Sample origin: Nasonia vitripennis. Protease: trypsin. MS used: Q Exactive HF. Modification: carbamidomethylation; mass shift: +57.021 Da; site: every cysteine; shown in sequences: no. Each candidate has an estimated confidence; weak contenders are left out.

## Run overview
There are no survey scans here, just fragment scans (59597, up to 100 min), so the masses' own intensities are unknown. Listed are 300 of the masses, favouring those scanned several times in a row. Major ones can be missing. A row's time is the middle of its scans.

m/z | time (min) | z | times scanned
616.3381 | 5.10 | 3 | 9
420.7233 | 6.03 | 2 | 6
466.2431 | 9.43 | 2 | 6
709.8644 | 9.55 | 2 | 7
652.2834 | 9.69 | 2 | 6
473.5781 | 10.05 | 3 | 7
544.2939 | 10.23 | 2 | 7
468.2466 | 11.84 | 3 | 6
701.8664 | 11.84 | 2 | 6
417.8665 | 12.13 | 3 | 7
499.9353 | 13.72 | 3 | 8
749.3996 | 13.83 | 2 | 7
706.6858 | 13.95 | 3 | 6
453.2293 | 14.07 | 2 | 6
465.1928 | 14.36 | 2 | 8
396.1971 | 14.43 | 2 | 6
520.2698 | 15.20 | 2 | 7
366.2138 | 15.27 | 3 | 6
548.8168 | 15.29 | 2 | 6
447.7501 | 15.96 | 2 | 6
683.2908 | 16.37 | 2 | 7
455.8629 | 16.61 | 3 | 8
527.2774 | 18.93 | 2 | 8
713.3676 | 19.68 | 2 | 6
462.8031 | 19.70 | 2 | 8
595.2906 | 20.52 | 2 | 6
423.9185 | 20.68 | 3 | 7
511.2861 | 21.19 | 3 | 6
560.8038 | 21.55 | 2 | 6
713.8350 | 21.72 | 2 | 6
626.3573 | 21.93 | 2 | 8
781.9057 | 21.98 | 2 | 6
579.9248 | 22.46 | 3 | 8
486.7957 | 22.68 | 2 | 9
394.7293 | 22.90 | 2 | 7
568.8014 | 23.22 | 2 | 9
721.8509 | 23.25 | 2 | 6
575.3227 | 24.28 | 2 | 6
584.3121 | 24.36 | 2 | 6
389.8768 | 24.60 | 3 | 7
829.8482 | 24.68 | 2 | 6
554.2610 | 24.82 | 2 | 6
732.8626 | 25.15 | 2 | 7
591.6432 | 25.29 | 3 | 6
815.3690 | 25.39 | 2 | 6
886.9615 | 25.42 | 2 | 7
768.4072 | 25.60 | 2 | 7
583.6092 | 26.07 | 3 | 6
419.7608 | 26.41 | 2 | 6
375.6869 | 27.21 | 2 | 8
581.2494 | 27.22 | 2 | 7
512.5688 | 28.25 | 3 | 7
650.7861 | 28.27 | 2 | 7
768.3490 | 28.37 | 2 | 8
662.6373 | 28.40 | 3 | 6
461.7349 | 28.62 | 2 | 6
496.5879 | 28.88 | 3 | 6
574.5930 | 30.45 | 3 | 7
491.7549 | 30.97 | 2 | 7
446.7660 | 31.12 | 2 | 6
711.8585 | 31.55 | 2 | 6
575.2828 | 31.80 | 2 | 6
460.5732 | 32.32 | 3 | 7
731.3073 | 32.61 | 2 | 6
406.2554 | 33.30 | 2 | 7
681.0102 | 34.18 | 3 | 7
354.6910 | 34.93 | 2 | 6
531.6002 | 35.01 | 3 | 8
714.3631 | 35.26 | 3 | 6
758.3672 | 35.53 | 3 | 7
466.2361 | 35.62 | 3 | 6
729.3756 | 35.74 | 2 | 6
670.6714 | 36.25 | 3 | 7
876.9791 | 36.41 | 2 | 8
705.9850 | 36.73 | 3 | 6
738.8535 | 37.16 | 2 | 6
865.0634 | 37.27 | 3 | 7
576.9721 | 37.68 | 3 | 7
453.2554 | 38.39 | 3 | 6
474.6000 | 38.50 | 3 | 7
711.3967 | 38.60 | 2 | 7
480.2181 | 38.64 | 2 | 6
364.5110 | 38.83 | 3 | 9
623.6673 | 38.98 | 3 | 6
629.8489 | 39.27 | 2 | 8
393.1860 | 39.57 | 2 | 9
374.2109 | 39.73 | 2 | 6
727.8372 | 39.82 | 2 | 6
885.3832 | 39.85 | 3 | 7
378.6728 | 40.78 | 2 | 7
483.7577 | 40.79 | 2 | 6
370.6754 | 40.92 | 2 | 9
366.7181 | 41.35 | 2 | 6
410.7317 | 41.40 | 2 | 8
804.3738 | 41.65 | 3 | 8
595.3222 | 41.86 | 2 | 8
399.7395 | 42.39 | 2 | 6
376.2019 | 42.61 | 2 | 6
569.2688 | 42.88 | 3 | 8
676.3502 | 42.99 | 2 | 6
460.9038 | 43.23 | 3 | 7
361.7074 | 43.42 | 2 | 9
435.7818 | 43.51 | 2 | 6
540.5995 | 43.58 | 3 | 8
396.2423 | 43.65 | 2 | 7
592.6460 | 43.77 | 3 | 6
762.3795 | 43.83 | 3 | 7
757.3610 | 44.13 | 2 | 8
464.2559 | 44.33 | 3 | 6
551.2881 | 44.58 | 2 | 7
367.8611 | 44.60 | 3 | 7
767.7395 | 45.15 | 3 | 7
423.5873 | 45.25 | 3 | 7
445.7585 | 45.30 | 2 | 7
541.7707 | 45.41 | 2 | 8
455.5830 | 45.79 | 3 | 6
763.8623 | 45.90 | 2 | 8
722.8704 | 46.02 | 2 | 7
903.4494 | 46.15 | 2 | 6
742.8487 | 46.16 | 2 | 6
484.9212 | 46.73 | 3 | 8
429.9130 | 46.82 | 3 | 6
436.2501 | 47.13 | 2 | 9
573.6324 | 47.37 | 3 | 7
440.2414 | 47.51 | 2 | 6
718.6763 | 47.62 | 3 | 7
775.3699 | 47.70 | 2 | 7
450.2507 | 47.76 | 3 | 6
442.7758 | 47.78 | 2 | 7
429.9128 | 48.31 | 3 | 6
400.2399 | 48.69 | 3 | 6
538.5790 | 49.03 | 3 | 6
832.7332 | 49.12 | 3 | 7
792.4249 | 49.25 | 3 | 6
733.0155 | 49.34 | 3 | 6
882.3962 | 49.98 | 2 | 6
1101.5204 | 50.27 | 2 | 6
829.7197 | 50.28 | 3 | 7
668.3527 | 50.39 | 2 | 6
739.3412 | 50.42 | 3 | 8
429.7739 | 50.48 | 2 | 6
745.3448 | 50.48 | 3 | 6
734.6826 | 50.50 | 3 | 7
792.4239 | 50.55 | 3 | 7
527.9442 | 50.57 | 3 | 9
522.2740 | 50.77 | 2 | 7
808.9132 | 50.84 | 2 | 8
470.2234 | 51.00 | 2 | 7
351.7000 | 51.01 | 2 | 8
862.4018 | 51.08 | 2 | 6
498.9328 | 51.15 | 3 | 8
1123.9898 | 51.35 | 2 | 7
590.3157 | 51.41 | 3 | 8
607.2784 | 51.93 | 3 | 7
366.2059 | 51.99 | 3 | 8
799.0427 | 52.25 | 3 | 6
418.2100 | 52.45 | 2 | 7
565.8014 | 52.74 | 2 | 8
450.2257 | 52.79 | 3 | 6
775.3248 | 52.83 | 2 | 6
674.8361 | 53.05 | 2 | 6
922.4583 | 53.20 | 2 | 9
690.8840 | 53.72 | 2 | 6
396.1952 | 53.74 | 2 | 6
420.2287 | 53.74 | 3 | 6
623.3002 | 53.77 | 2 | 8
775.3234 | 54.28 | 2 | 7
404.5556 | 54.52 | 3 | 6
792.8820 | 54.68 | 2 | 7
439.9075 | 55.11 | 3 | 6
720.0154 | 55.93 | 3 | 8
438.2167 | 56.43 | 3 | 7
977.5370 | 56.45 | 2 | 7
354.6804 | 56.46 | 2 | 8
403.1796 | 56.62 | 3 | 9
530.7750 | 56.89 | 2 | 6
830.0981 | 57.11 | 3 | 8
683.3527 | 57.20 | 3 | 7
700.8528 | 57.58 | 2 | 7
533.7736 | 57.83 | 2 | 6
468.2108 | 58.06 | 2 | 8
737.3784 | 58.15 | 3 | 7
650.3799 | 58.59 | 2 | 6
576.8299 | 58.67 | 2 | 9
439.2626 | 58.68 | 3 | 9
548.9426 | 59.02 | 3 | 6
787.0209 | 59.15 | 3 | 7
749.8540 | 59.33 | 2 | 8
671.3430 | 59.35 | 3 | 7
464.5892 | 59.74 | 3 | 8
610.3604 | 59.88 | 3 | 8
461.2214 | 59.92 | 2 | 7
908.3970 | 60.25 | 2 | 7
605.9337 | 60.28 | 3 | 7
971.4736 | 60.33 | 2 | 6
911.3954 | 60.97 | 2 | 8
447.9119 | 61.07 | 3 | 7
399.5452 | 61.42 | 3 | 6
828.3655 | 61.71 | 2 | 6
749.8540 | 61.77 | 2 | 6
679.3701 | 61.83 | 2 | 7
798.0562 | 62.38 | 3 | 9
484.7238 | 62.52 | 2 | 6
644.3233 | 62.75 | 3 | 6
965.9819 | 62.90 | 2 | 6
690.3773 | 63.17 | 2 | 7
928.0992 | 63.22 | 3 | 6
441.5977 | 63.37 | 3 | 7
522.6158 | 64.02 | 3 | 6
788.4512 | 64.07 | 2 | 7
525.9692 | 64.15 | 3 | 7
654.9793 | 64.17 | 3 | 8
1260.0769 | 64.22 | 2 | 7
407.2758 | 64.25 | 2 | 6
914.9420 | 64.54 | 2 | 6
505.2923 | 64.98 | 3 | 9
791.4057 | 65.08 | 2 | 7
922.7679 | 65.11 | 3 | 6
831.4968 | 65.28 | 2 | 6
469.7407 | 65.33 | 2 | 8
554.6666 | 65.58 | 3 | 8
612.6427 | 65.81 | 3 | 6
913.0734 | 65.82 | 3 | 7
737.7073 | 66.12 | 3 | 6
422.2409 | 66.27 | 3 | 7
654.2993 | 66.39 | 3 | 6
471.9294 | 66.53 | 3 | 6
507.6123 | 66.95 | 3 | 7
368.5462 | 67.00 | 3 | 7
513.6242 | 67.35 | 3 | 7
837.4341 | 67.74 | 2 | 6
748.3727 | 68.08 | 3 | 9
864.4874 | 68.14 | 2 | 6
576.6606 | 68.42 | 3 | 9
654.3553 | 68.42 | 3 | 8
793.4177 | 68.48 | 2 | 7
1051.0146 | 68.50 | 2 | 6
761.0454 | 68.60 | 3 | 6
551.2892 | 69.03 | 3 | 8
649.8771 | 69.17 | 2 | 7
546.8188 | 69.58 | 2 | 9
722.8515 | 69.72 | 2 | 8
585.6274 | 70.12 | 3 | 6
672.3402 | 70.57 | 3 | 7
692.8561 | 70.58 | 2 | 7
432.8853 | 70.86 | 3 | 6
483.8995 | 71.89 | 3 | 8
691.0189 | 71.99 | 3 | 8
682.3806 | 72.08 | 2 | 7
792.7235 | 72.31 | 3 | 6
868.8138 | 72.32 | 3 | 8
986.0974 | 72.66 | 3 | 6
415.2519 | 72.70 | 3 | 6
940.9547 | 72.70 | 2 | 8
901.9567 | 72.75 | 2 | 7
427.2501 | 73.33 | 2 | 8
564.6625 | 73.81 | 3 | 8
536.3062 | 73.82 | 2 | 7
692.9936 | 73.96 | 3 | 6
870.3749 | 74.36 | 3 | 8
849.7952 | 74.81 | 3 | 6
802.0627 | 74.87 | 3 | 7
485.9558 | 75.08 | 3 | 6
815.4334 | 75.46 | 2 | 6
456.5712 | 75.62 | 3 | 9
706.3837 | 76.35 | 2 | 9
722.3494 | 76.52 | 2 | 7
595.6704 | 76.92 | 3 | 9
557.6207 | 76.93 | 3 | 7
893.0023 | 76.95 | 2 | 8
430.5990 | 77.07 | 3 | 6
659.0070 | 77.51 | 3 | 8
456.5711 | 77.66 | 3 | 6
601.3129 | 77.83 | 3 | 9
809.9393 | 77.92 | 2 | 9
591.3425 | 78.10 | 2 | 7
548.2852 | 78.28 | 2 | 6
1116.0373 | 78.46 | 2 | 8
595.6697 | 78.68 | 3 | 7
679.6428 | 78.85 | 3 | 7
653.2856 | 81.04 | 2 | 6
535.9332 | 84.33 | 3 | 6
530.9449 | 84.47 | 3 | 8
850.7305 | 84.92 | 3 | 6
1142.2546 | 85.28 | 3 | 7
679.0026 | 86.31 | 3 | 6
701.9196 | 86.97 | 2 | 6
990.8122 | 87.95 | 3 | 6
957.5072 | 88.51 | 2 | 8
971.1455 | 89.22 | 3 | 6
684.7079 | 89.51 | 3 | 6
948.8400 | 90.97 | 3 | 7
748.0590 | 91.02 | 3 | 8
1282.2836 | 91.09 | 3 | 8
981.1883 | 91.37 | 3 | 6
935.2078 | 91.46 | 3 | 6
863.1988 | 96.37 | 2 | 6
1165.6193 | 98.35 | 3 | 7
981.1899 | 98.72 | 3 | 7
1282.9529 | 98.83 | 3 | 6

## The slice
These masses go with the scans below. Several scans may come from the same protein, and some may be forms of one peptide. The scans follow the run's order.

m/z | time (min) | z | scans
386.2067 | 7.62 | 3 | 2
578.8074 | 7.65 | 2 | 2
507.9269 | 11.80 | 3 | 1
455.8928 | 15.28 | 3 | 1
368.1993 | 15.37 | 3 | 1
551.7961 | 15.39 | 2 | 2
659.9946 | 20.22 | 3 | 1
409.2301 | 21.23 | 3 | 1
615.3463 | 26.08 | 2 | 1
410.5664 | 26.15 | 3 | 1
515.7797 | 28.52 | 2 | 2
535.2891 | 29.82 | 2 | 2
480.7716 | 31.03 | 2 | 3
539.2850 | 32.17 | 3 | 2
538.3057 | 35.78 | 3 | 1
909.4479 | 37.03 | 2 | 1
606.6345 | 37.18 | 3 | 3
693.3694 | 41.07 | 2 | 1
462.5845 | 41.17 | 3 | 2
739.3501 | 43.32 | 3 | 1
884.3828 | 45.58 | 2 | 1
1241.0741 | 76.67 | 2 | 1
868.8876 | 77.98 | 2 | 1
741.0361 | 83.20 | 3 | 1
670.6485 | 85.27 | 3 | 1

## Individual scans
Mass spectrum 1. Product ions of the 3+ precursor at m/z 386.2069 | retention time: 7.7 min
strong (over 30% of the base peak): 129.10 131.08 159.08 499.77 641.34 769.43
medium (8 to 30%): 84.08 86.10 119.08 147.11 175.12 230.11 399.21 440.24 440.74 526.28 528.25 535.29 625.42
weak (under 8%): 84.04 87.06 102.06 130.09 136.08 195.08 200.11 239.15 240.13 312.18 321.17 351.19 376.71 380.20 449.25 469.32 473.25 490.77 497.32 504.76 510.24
Candidates, best first:
  SATQKLESHR (confidence 0.99)
Protein: Myosin heavy chain, non-muscle (A0A7M7PWB7)
Matched peaks: 84.04 is immonium E-H2O | 84.08 is immonium K-NH3 | 86.10 is immonium L/I | 102.06 is immonium E | 131.08 is a2 | 159.08 is b2 | 175.12 is y1 | 200.11 is y3^2+ | 230.11 is internal TQ | 312.18 is y2 | 321.17 is y5^2+ | 376.71 is y6-NH3^2+ | 380.20 is precursor-H2O^3+ | 399.21 is y3 | 440.24 is y7-H2O^2+ | 440.74 is y7-NH3^2+ | 449.25 is y7^2+ | 490.77 is y8-H2O^2+ | 499.77 is y8^2+ | 510.24 is y4-H2O | 526.28 is y9-H2O^2+ | 528.25 is y4 | 535.29 is y9^2+ | 641.34 is y5 | 769.43 is y6

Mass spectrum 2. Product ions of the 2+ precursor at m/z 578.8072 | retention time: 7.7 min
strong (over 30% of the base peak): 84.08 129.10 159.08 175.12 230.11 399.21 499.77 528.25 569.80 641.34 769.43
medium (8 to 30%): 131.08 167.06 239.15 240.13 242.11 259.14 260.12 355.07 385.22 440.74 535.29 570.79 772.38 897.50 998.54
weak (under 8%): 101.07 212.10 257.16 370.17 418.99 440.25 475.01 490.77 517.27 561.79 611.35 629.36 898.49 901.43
Same neutral mass as scan 1, at another charge and at about the same time. The peaks in common include scan 1's b2, y1, y3, y4, y5, y6, y8^2+ and y9^2+.
Candidates, best first:
  SATQKLESHR (confidence 0.99)
Protein: Myosin heavy chain, non-muscle (A0A7M7PWB7)
Matched peaks: 84.08 is immonium K-NH3 | 101.07 is immonium Q | 131.08 is a2 | 159.08 is b2 | 175.12 is y1 | 212.10 is internal TQ-H2O | 230.11 is internal TQ | 242.11 is b3-H2O | 257.16 is internal QK | 260.12 is b3 | 370.17 is b4-H2O | 385.22 is y6^2+ | 399.21 is y3 | 440.25 is y7-H2O^2+ | 440.74 is y7-NH3^2+ | 490.77 is y8-H2O^2+ | 499.77 is y8^2+ | 528.25 is y4 | 535.29 is y9^2+ | 569.80 is precursor-H2O^2+ | 611.35 is b6-H2O | 629.36 is b6 | 641.34 is y5 | 769.43 is y6 | 897.50 is y7 | 998.54 is y8

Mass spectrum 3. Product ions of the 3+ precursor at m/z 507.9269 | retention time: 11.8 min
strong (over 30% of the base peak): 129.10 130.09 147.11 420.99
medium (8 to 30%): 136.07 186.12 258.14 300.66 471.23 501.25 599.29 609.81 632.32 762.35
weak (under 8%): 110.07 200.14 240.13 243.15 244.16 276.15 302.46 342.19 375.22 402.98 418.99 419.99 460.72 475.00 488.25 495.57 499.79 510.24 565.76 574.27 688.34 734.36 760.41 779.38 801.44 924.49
Candidates, best first:
  RNAEQYKEQVEK (confidence 0.99)
Protein: Myosin heavy chain, non-muscle (A0A7M7PWB7)
Matched peaks: 129.10 is y1-H2O | 130.09 is y1-NH3 | 136.07 is immonium Y | 147.11 is y1 | 243.15 is a2 | 258.14 is y2-H2O | 276.15 is y2 | 342.19 is b3 | 375.22 is y3 | 471.23 is b4 | 501.25 is b8-H2O^2+ | 510.24 is b8^2+ | 565.76 is b9-NH3^2+ | 574.27 is b9^2+ | 599.29 is b5 | 632.32 is y5 | 688.34 is b11^2+ | 760.41 is y6 | 762.35 is b6

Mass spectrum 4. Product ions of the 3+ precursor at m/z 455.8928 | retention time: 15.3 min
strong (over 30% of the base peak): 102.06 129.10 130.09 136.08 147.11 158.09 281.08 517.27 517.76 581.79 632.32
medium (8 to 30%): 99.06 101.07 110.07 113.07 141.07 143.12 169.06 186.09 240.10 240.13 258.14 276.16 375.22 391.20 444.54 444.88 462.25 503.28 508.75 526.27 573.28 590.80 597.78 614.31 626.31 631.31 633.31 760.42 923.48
Relative to scan 3, this peptide measures about 156.10 Da lighter. Recurring here: scan 3's y1, y2, y3, y5 and y6. Moved by the same mass: scan 3's b3 to 186.09 (b2 here).
Candidates, best first:
  NAEQYKEQVEK (confidence 0.99)
Protein: Myosin heavy chain, non-muscle (A0A7M7PWB7)
Matched peaks: 101.07 is immonium Q | 102.06 is immonium E | 129.10 is y1-H2O | 130.09 is y1-NH3 | 136.08 is immonium Y | 147.11 is y1 | 158.09 is a2 | 169.06 is b2-NH3 | 186.09 is b2 | 258.14 is y2-H2O | 276.16 is y2 | 375.22 is y3 | 462.25 is y7^2+ | 503.28 is y4 | 517.27 is y8-H2O^2+ | 517.76 is y8-NH3^2+ | 526.27 is y8^2+ | 581.79 is y9-H2O^2+ | 590.80 is y9^2+ | 614.31 is y5-H2O | 626.31 is y10^2+ | 632.32 is y5 | 760.42 is y6 | 923.48 is y7

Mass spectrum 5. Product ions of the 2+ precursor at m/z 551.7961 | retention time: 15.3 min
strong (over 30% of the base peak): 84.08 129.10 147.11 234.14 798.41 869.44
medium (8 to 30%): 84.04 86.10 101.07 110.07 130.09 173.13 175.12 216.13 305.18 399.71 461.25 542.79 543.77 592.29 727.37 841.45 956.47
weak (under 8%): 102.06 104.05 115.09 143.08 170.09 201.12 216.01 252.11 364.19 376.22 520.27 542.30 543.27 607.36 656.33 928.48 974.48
Candidates, best first:
  AARDELAAASK (confidence 0.99)
Protein: Myosin heavy chain, non-muscle (A0A7M7PWB7)
Matched peaks: 84.04 is immonium E-H2O | 84.08 is immonium K-NH3 | 86.10 is immonium L/I | 102.06 is immonium E | 115.09 is a2 | 129.10 is y1-H2O | 130.09 is y1-NH3 | 143.08 is b2 | 147.11 is y1 | 216.13 is y2-H2O | 234.14 is y2 | 305.18 is y3 | 364.19 is b7^2+ | 376.22 is y4 | 399.71 is b8^2+ | 542.79 is precursor-H2O^2+ | 656.33 is b6 | 727.37 is b7 | 798.41 is b8 | 841.45 is a9 | 869.44 is b9 | 928.48 is a10 | 956.47 is b10

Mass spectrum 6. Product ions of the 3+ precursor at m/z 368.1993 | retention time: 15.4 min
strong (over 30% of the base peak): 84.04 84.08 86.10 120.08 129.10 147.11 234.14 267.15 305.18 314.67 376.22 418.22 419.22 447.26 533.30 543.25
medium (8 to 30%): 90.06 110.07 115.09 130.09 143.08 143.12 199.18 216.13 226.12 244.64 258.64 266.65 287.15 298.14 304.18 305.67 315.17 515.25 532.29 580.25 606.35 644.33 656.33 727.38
Same neutral mass as scan 5, in a different charge state and at about the same time. The peaks in common include scan 5's b2, b6, b7, y1, y2, y3 and y4.
Candidates, best first:
  AARDELAAASK (confidence 0.99)
Protein: Myosin heavy chain, non-muscle (A0A7M7PWB7)
Matched peaks: 84.04 is immonium E-H2O | 84.08 is immonium K-NH3 | 86.10 is immonium L/I | 115.09 is a2 | 129.10 is y1-H2O | 130.09 is y1-NH3 | 143.08 is b2 | 147.11 is y1 | 216.13 is y2-H2O | 234.14 is y2 | 305.18 is y3 | 376.22 is y4 | 447.26 is y5 | 515.25 is a5 | 543.25 is b5 | 656.33 is b6 | 727.38 is b7

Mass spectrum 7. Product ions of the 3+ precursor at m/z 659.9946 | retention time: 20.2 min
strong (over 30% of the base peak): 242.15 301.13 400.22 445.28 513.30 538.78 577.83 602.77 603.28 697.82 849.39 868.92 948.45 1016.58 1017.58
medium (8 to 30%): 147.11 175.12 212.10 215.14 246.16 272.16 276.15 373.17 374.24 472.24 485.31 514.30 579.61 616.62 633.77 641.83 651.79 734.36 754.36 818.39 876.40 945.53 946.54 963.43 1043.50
Candidates, best first:
  LQTQIKDCTRETEEAR (confidence 0.90)
Protein: Myosin heavy chain, non-muscle (A0A7M7PWB7)
Matched peaks: 175.12 is y1 | 242.15 is b2 | 246.16 is y2 | 579.61 is y14^3+ | 633.77 is y10^2+ | 697.82 is y11^2+ | 754.36 is y12^2+ | 818.39 is y13^2+ | 868.92 is y14^2+

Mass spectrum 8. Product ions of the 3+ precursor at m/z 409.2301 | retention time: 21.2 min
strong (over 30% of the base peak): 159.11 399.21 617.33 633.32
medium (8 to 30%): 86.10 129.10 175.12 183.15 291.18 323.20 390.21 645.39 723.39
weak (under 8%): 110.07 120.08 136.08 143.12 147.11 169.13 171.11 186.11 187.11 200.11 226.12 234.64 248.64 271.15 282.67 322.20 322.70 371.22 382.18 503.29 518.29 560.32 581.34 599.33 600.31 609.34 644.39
Candidates, best first:
  RGGQPIGGLGSAR (confidence 0.99)
Protein: Myosin heavy chain, non-muscle (A0A7M7PWB7)
Matched peaks: 86.10 is immonium L/I | 143.12 is internal IG-CO | 171.11 is internal IG | 175.12 is y1 | 200.11 is b4^2+ | 248.64 is b5^2+ | 271.15 is b3 | 371.22 is a4 | 382.18 is b4-NH3 | 390.21 is y4 | 399.21 is b4 | 503.29 is y5 | 560.32 is y6 | 599.33 is y7-H2O | 600.31 is y7-NH3 | 609.34 is b6 | 617.33 is y7 | 723.39 is b8

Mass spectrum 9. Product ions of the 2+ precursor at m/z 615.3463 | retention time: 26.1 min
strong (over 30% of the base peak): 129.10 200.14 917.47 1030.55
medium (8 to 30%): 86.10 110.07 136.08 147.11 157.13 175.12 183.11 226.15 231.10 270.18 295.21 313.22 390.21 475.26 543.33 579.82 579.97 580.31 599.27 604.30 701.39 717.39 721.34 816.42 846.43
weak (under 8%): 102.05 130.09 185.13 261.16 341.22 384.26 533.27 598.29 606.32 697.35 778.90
Candidates, best first:
  AKLAELETAQR (confidence 0.99)
Protein: Myosin heavy chain, non-muscle (A0A7M7PWB7)
Matched peaks: 86.10 is immonium L/I | 102.05 is immonium E | 157.13 is internal LA-CO | 175.12 is y1 | 183.11 is b2-NH3 | 185.13 is internal LA | 200.14 is b2 | 231.10 is internal ET | 295.21 is b3-H2O | 313.22 is b3 | 384.26 is b4 | 475.26 is y4 | 579.82 is y10^2+ | 604.30 is y5 | 717.39 is y6 | 846.43 is y7 | 917.47 is y8 | 1030.55 is y9

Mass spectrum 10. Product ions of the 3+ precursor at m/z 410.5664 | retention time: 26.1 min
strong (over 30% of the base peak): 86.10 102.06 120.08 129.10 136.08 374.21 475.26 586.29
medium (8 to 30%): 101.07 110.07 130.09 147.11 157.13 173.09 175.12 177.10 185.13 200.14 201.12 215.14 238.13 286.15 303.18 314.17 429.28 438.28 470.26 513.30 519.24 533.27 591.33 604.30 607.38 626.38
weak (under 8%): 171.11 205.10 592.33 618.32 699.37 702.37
Same neutral mass as scan 9, in a different charge state and at about the same time. The peaks in common include scan 9's b2, y1, y4 and y5.
Candidates, best first:
  AKLAELETAQR (confidence 0.99)
Protein: Myosin heavy chain, non-muscle (A0A7M7PWB7)
Matched peaks: 86.10 is immonium L/I | 101.07 is immonium Q | 102.06 is immonium E | 157.13 is internal LA-CO | 173.09 is internal TA | 175.12 is y1 | 185.13 is internal LA | 200.14 is b2 | 238.13 is y4^2+ | 286.15 is y2-NH3 | 303.18 is y2 | 314.17 is internal LAE | 374.21 is y3 | 475.26 is y4 | 513.30 is b5 | 586.29 is y5-H2O | 604.30 is y5 | 626.38 is b6 | 699.37 is y6-H2O

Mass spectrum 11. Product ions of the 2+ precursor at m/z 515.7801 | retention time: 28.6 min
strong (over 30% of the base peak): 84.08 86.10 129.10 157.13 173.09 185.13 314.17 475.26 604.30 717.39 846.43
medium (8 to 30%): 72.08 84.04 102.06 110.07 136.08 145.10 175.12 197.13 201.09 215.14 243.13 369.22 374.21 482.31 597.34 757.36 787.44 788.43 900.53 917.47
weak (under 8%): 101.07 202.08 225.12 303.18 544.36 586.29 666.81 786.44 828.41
Compared with scan 10, the neutral mass is about 199.13 Da lighter. The peaks in common include scan 10's y1, y2, y3, y4 and y5. Moved by the same mass: scan 10's b5 to 314.17 (b3 here).
Candidates, best first:
  LAELETAQR (confidence 0.99)
Protein: Myosin heavy chain, non-muscle (A0A7M7PWB7)
Matched peaks: 84.04 is immonium E-H2O | 86.10 is immonium L/I | 101.07 is immonium Q | 102.06 is immonium E | 157.13 is a2 | 175.12 is y1 | 185.13 is b2 | 201.09 is internal AE | 215.14 is internal EL-CO | 225.12 is internal EL-H2O | 243.13 is internal EL | 303.18 is y2 | 314.17 is b3 | 374.21 is y3 | 475.26 is y4 | 586.29 is y5-H2O | 604.30 is y5 | 717.39 is y6 | 828.41 is y7-H2O | 846.43 is y7 | 917.47 is y8
Apparently also in the isolation window: TAVCDIPPR/2 at m/z 514.76, with 173.09 is b2 | 369.22 is y3 | 482.31 is y4 | 597.34 is y5 | 757.36 is y6

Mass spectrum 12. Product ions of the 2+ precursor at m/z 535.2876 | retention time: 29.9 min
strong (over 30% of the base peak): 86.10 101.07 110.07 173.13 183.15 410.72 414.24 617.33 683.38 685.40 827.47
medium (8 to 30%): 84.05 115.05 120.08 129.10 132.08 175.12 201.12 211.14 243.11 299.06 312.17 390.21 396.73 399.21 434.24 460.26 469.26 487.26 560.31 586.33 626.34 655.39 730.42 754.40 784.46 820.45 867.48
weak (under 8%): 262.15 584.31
Compared with scan 8, this peptide measures about 156.11 Da lighter. Shared peaks include that scan's y1, y4, y6 and y7. Shifted by that mass: that scan's b4 to 243.11 (b3 here).
Candidates, best first:
  GGQPIGGLGSAR (confidence 0.90)
Protein: Myosin heavy chain, non-muscle (A0A7M7PWB7)
Matched peaks: 84.05 is immonium Q-NH3 | 86.10 is immonium L/I | 101.07 is immonium Q | 115.05 is b2 | 175.12 is y1 | 243.11 is b3 | 390.21 is y4 | 414.24 is y9^2+ | 469.26 is y10-H2O^2+ | 560.31 is y6 | 617.33 is y7 | 730.42 is y8 | 827.47 is y9
Apparently also in the isolation window: RLEQGVHVVVGTPGR/3 at m/z 535.31, with 487.26 is y5 | 584.31 is b5 | 586.33 is y6 | 683.38 is b6 | 685.40 is y7 | 784.46 is y8

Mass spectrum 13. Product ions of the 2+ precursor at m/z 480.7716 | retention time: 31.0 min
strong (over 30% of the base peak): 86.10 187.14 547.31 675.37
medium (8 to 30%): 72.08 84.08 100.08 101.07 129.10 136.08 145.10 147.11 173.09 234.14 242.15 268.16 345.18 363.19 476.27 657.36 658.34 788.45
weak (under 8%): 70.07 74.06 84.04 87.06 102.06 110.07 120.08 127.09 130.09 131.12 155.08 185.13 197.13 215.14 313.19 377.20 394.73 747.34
Candidates, best first:
  ATIQALESK (confidence 0.99)
Protein: Myosin heavy chain, non-muscle (A0A7M7PWB7)
Matched peaks: 74.06 is immonium T | 84.04 is immonium E-H2O | 84.08 is immonium K-NH3 | 86.10 is immonium L/I | 101.07 is immonium Q | 102.06 is immonium E | 129.10 is y1-H2O | 130.09 is y1-NH3 | 145.10 is a2 | 147.11 is y1 | 155.08 is b2-H2O | 173.09 is b2 | 185.13 is internal AL | 187.14 is internal TI-CO | 197.13 is internal TI-H2O | 215.14 is internal TI | 234.14 is y2 | 242.15 is internal IQ | 268.16 is b3-H2O | 313.19 is internal IQA | 345.18 is y3-H2O | 363.19 is y3 | 394.73 is y7^2+ | 476.27 is y4 | 547.31 is y5 | 657.36 is y6-H2O | 658.34 is y6-NH3 | 675.37 is y6 | 788.45 is y7

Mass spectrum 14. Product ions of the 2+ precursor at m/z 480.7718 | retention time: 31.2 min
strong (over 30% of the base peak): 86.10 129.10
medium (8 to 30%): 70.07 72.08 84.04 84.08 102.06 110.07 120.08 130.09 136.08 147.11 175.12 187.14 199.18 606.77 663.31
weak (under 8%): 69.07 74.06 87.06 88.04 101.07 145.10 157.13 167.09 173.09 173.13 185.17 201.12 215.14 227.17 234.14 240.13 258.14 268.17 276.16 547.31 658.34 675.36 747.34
The same precursor as scan 13 and at about the same time. Recurring here: scan 13's b2, y1, y2, y5 and y6.
Candidates, best first:
  ATIQALESK (confidence 0.99)
Protein: Myosin heavy chain, non-muscle (A0A7M7PWB7)
Matched peaks: 74.06 is immonium T | 84.04 is immonium E-H2O | 84.08 is immonium K-NH3 | 86.10 is immonium L/I | 101.07 is immonium Q | 102.06 is immonium E | 129.10 is y1-H2O | 130.09 is y1-NH3 | 145.10 is a2 | 147.11 is y1 | 173.09 is b2 | 234.14 is y2 | 268.17 is b3-H2O | 547.31 is y5 | 658.34 is y6-NH3 | 675.36 is y6

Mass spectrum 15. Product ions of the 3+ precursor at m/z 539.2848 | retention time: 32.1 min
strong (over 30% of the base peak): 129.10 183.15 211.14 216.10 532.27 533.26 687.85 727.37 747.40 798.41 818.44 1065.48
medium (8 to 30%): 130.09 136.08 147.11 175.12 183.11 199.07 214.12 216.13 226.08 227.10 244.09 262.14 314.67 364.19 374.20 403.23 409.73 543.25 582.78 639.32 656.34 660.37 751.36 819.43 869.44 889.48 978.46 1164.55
Against scan 5, this peptide measures about 513.25 Da heavier. The peaks in common include scan 5's b6, b7, b7^2+, b8 and b9. Moved by the same mass: scan 5's y1 to 660.37 (y5 here), y2 to 747.40 (y6 here), y3 to 818.44 (y7 here), y4 to 889.48 (y8 here).
Candidates, best first:
  AARDELAAASKEVER (confidence 0.99)
Protein: Myosin heavy chain, non-muscle (A0A7M7PWB7)
Matched peaks: 175.12 is y1 | 214.12 is internal AAA | 216.13 is internal SK | 364.19 is b7^2+ | 374.20 is y6^2+ | 403.23 is y3 | 409.73 is y7^2+ | 532.27 is y4 | 543.25 is b5 | 656.34 is b6 | 660.37 is y5 | 727.37 is b7 | 747.40 is y6 | 798.41 is b8 | 818.44 is y7 | 869.44 is b9 | 889.48 is y8

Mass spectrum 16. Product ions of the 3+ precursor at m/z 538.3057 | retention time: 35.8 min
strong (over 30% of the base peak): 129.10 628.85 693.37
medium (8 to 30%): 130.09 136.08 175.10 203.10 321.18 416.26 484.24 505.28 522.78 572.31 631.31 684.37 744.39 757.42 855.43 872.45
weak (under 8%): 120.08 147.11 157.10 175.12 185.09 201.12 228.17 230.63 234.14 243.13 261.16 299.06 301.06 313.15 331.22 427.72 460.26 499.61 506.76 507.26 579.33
Candidates, best first:
  VKELVLQVEDERR (confidence 0.99)
Protein: Myosin heavy chain, non-muscle (A0A7M7PWB7)
Matched peaks: 175.12 is y1 | 228.17 is b2 | 230.63 is y3^2+ | 331.22 is y2 | 460.26 is y3 | 505.28 is y12^3+ | 522.78 is y8^2+ | 572.31 is y9^2+ | 628.85 is y10^2+ | 684.37 is y11-H2O^2+ | 693.37 is y11^2+ | 757.42 is y12^2+
Apparently also in the isolation window: TTQIFYSSK/2 at m/z 537.78, with 147.11 is y1 | 203.10 is b2 | 234.14 is y2 | 321.18 is y3 | 484.24 is y4 | 631.31 is y5 | 744.39 is y6 | 872.45 is y7

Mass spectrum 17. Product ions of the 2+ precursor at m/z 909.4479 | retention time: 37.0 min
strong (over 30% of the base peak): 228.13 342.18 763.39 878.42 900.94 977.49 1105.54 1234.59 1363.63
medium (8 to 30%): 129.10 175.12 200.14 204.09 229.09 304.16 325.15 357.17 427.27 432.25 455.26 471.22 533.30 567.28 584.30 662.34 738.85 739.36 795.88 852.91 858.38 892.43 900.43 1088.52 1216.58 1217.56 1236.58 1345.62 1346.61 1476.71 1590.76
Candidates, best first:
  INNLEEQVDTETKER (confidence 0.99)
Protein: Myosin heavy chain, non-muscle (A0A7M7PWB7)
Matched peaks: 175.12 is y1 | 200.14 is a2 | 228.13 is b2 | 229.09 is internal NN | 304.16 is y2 | 325.15 is b3-NH3 | 342.18 is b3 | 357.17 is internal NLE | 427.27 is a4 | 432.25 is y3 | 455.26 is b4 | 471.22 is internal NNLE | 533.30 is y4 | 567.28 is b5-NH3 | 584.30 is b5 | 662.34 is y5 | 738.85 is y12^2+ | 739.36 is y12^2+ 13C | 763.39 is y6 | 795.88 is y13^2+ | 852.91 is y14^2+ | 878.42 is y7 | 900.43 is precursor-H2O^2+ | 900.94 is precursor-NH3^2+ | 977.49 is y8 | 1088.52 is y9-NH3 | 1105.54 is y9 | 1216.58 is y10-H2O | 1217.56 is y10-NH3 | 1234.59 is y10 | 1345.62 is y11-H2O | 1346.61 is y11-NH3 | 1363.63 is y11 | 1476.71 is y12 | 1590.76 is y13

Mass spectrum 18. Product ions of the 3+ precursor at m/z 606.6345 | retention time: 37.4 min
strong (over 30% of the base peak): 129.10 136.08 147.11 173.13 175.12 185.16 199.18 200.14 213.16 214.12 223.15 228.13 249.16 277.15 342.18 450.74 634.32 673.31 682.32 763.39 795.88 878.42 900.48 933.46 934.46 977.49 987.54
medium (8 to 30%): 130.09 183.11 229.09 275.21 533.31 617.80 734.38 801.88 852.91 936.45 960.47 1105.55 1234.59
The same neutral mass as scan 17, in a different charge state and at about the same time. Shared peaks include that scan's y4, y6, y7, y8, y9, y10, y13^2+ and y14^2+.
Candidates, best first:
  INNLEEQVDTETKER (confidence 0.99)
Protein: Myosin heavy chain, non-muscle (A0A7M7PWB7)
Matched peaks: 175.12 is y1 | 200.14 is a2 | 228.13 is b2 | 342.18 is b3 | 533.31 is y4 | 617.80 is y10^2+ | 673.31 is y11-H2O^2+ | 682.32 is y11^2+ | 763.39 is y6 | 795.88 is y13^2+ | 852.91 is y14^2+ | 878.42 is y7 | 960.47 is y8-NH3 | 977.49 is y8 | 1105.55 is y9 | 1234.59 is y10

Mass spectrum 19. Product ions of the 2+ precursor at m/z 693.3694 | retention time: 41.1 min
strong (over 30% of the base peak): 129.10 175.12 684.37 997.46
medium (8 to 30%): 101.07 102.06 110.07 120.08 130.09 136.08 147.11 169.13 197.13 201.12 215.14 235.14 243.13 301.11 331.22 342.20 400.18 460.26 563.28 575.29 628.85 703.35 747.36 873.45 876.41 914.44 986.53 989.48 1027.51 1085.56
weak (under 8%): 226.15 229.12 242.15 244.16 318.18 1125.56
Compared with scan 16, this peptide measures about 227.17 Da lighter. Recurring here: that scan's y1, y2, y3 and y10^2+.
Candidates, best first:
  ELVLQVEDERR (confidence 0.90)
Protein: Myosin heavy chain, non-muscle (A0A7M7PWB7)
Matched peaks: 101.07 is immonium Q | 102.06 is a1 | 175.12 is y1 | 215.14 is a2 | 243.13 is b2 | 331.22 is y2 | 342.20 is b3 | 460.26 is y3 | 575.29 is y4 | 628.85 is y10^2+ | 684.37 is precursor-H2O^2+ | 914.44 is y7-NH3 | 1027.51 is y8-NH3
Apparently also in the isolation window: DGQVIGIGAGQQSR/2 at m/z 693.36, with 301.11 is b3 | 400.18 is b4 | 703.35 is y7 | 873.45 is y9 | 986.53 is y10

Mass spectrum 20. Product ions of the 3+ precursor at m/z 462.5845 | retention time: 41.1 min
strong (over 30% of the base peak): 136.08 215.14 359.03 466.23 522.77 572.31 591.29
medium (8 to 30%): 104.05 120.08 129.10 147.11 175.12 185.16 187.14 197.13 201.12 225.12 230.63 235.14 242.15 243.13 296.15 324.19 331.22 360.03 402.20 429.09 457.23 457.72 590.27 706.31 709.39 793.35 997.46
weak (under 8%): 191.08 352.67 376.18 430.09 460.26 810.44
The same neutral mass as scan 19, at another charge and at about the same time. Shared peaks include that scan's b2, y1, y2 and y3.
Candidates, best first:
  ELVLQVEDERR (confidence 0.99)
Protein: Myosin heavy chain, non-muscle (A0A7M7PWB7)
Matched peaks: 175.12 is y1 | 215.14 is a2 | 225.12 is b2-H2O | 230.63 is y3^2+ | 242.15 is internal LQ | 243.13 is b2 | 324.19 is b3-H2O | 331.22 is y2 | 352.67 is y5^2+ | 402.20 is y6^2+ | 457.23 is y7-H2O^2+ | 457.72 is y7-NH3^2+ | 460.26 is y3 | 466.23 is y7^2+ | 522.77 is y8^2+ | 572.31 is y9^2+

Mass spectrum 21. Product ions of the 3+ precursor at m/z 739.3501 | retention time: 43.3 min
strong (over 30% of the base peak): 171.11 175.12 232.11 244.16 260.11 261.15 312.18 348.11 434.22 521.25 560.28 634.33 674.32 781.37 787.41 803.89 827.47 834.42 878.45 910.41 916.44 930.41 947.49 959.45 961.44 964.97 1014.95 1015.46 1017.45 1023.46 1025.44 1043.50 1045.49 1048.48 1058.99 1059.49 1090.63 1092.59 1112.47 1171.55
Candidates, best first:
  VAETERDELQEELNNNANK (confidence 0.99)
Protein: Myosin heavy chain, non-muscle (A0A7M7PWB7)
Matched peaks: 171.11 is b2 | 261.15 is y2 | 560.28 is y5 | 674.32 is y6 | 787.41 is y7 | 916.44 is y8 | 930.41 is b8 | 1014.95 is y17-NH3^2+ | 1023.46 is y17^2+ | 1043.50 is b9 | 1045.49 is y9 | 1058.99 is y18^2+ | 1059.49 is y18^2+ 13C | 1171.55 is b10

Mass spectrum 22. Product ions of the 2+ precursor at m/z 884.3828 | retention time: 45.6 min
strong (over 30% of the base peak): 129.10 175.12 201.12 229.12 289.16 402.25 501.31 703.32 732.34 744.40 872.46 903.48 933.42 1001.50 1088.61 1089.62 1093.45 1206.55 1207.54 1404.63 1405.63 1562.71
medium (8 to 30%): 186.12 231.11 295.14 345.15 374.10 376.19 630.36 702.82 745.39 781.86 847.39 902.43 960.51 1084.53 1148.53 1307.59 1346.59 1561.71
Candidates, best first:
  DLEDM(+15.99)M(+15.99)EQNEVLNR (confidence 0.99)
Protein: Myosin heavy chain, non-muscle (A0A7M7PWB7)
Matched peaks: 175.12 is y1 | 201.12 is a2 | 229.12 is b2 | 289.16 is y2 | 402.25 is y3 | 501.31 is y4 | 630.36 is y5 | 744.40 is y6 | 872.46 is y7 | 1001.50 is y8 | 1148.53 is y9 | 1346.59 is y11-CH4SO
Apparently also in the isolation window: FTNPTICSNPVCSNR/2 at m/z 883.90, with 376.19 is y3 | 732.34 is y6 | 933.42 is y8 | 1093.45 is y9 | 1404.63 is y12

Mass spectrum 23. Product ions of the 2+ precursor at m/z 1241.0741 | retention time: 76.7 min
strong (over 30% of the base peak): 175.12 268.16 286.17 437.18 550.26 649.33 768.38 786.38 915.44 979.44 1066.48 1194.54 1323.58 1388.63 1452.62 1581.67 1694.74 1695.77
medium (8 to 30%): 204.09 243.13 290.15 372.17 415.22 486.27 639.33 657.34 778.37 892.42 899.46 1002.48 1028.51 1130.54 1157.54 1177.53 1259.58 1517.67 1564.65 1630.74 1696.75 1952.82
Candidates, best first:
  IATLEEELEEEQSSNEVLM(+15.99)DR selected as M+1 (confidence 0.99)
Protein: Myosin heavy chain, non-muscle (A0A7M7PWB7)
Matched peaks: 175.12 is y1 | 243.13 is internal LE | 268.16 is b3-H2O | 286.17 is b3 | 290.15 is y2 | 372.17 is internal LEE | 415.22 is internal ATLE | 437.18 is y3 | 486.27 is y4-CH4SO | 550.26 is y4 | 639.33 is b6-H2O | 649.33 is y5 | 657.34 is b6 | 768.38 is b7-H2O | 778.37 is y6 | 786.38 is b7 | 892.42 is y7 | 915.44 is y8-CH4SO | 979.44 is y8 | 1002.48 is y9-CH4SO | 1028.51 is b9 | 1066.48 is y9 | 1130.54 is y10-CH4SO | 1194.54 is y10 | 1259.58 is y11-CH4SO | 1323.58 is y11 | 1388.63 is y12-CH4SO | 1452.62 is y12 | 1517.67 is y13-CH4SO | 1564.65 is y13-NH3 | 1581.67 is y13 | 1694.74 is y14 | 1952.82 is y16

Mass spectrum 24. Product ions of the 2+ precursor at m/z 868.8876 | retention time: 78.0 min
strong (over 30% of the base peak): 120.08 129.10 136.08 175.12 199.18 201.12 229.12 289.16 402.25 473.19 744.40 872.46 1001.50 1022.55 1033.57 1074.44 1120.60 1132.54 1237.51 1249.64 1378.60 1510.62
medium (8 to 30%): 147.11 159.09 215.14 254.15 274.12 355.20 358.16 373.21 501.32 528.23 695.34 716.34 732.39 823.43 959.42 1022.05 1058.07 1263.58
Candidates, best first:
  DLEDMMEQNEVLNR selected as M+1 (confidence 0.99)
Protein: Myosin heavy chain, non-muscle (A0A7M7PWB7)
Matched peaks: 175.12 is y1 | 201.12 is a2 | 229.12 is b2 | 289.16 is y2 | 358.16 is b3 | 402.25 is y3 | 473.19 is b4 | 501.32 is y4 | 744.40 is y6 | 872.46 is y7 | 1001.50 is y8 | 1132.54 is y9 | 1263.58 is y10 | 1378.60 is y11

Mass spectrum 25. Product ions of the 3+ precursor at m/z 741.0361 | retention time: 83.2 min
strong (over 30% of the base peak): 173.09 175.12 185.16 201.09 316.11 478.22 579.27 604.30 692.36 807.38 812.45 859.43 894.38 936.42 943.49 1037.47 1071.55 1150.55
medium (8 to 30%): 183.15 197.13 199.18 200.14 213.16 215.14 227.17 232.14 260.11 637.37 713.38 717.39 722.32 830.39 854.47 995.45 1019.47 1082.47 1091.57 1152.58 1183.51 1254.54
Candidates, best first:
  VKGLEADVMQLTEDLTSSER (confidence 0.99)
Protein: Myosin heavy chain, non-muscle (A0A7M7PWB7)
Matched peaks: 173.09 is internal EA-CO | 175.12 is y1 | 197.13 is internal LT-H2O | 201.09 is internal EA | 215.14 is internal LT | 260.11 is internal MQ | 316.11 is internal EAD | 478.22 is y4 | 579.27 is y5 | 692.36 is y6 | 713.38 is b7 | 807.38 is y7 | 812.45 is b8 | 936.42 is y8 | 943.49 is b9 | 1019.47 is y9-H2O | 1037.47 is y9 | 1071.55 is b10 | 1150.55 is y10

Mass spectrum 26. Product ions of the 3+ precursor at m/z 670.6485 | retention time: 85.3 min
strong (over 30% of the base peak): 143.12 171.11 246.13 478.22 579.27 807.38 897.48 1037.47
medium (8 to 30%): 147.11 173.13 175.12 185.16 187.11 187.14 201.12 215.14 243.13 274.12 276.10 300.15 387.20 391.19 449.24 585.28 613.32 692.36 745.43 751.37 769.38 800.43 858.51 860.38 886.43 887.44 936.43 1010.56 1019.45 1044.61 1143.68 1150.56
Relative to scan 25, the neutral mass is about 211.16 Da lighter. The peaks in common include that scan's y1, y4, y5, y6, y7, y8, y9 and y10. Shifted by that mass: that scan's b10 to 860.38 (b8 here).
Candidates, best first:
  GLEADVM(+15.99)QLTEDLTSSER (confidence 0.99)
Protein: Myosin heavy chain, non-muscle (A0A7M7PWB7)
Matched peaks: 143.12 is a2 | 171.11 is b2 | 175.12 is y1 | 187.14 is internal LT-CO | 215.14 is internal LT | 243.13 is internal LE | 276.10 is internal M(+15.99)Q | 300.15 is b3 | 391.19 is y3 | 478.22 is y4 | 579.27 is y5 | 585.28 is b6 | 692.36 is y6 | 807.38 is y7 | 860.38 is b8 | 936.43 is y8 | 1037.47 is y9 | 1150.56 is y10
Apparently also in the isolation window: CLIEALDAILPPSRPTDK/3 at m/z 670.36, with 147.11 is y1 | 274.12 is b2 | 800.43 is y7 | 886.43 is b8 | 897.48 is y8 | 1010.56 is y9

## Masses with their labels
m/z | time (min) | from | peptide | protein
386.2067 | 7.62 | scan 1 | SATQKLESHR | Myosin heavy chain, non-muscle (A0A7M7PWB7)
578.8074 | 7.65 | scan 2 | SATQKLESHR | Myosin heavy chain, non-muscle (A0A7M7PWB7)
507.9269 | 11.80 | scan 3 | RNAEQYKEQVEK | Myosin heavy chain, non-muscle (A0A7M7PWB7)
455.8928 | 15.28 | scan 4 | NAEQYKEQVEK | Myosin heavy chain, non-muscle (A0A7M7PWB7)
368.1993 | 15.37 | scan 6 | AARDELAAASK | Myosin heavy chain, non-muscle (A0A7M7PWB7)
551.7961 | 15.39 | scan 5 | AARDELAAASK | Myosin heavy chain, non-muscle (A0A7M7PWB7)
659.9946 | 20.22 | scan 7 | LQTQIKDCTRETEEAR | Myosin heavy chain, non-muscle (A0A7M7PWB7)
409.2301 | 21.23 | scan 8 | RGGQPIGGLGSAR | Myosin heavy chain, non-muscle (A0A7M7PWB7)
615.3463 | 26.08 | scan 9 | AKLAELETAQR | Myosin heavy chain, non-muscle (A0A7M7PWB7)
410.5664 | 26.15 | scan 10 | AKLAELETAQR | Myosin heavy chain, non-muscle (A0A7M7PWB7)
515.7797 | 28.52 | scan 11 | LAELETAQR | Myosin heavy chain, non-muscle (A0A7M7PWB7)
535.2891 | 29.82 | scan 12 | GGQPIGGLGSAR | Myosin heavy chain, non-muscle (A0A7M7PWB7)
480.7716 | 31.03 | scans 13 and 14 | ATIQALESK | Myosin heavy chain, non-muscle (A0A7M7PWB7)
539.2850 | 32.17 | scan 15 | AARDELAAASKEVER | Myosin heavy chain, non-muscle (A0A7M7PWB7)
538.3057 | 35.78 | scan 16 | VKELVLQVEDERR | Myosin heavy chain, non-muscle (A0A7M7PWB7)
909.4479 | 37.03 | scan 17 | INNLEEQVDTETKER | Myosin heavy chain, non-muscle (A0A7M7PWB7)
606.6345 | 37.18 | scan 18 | INNLEEQVDTETKER | Myosin heavy chain, non-muscle (A0A7M7PWB7)
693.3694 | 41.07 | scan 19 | ELVLQVEDERR | Myosin heavy chain, non-muscle (A0A7M7PWB7)
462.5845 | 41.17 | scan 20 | ELVLQVEDERR | Myosin heavy chain, non-muscle (A0A7M7PWB7)
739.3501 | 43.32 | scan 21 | VAETERDELQEELNNNANK | Myosin heavy chain, non-muscle (A0A7M7PWB7)
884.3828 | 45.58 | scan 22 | DLEDM(+15.99)M(+15.99)EQNEVLNR | Myosin heavy chain, non-muscle (A0A7M7PWB7)
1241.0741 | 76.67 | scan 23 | IATLEEELEEEQSSNEVLM(+15.99)DR selected as M+1 | Myosin heavy chain, non-muscle (A0A7M7PWB7)
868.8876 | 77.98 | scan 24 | DLEDMMEQNEVLNR selected as M+1 | Myosin heavy chain, non-muscle (A0A7M7PWB7)
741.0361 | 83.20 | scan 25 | VKGLEADVMQLTEDLTSSER | Myosin heavy chain, non-muscle (A0A7M7PWB7)
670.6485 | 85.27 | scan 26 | GLEADVM(+15.99)QLTEDLTSSER | Myosin heavy chain, non-muscle (A0A7M7PWB7)

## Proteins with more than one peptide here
- Scans 1, 2, 3, 4, 5, 6, 7, 8, 9, 10, 11, 12, 13, 14, 15, 16, 17, 18, 19, 20, 21, 22, 23, 24, 25 and 26: 19 peptides of Myosin heavy chain, non-muscle (A0A7M7PWB7). These scans cover residues 1661-1691, 1693-1712, 1716-1734, 1749-1769, 1789-1798, 1810-1820, 1825-1848, 1862-1885, 1917-1930 and 1968-1980 of its 2009 residues.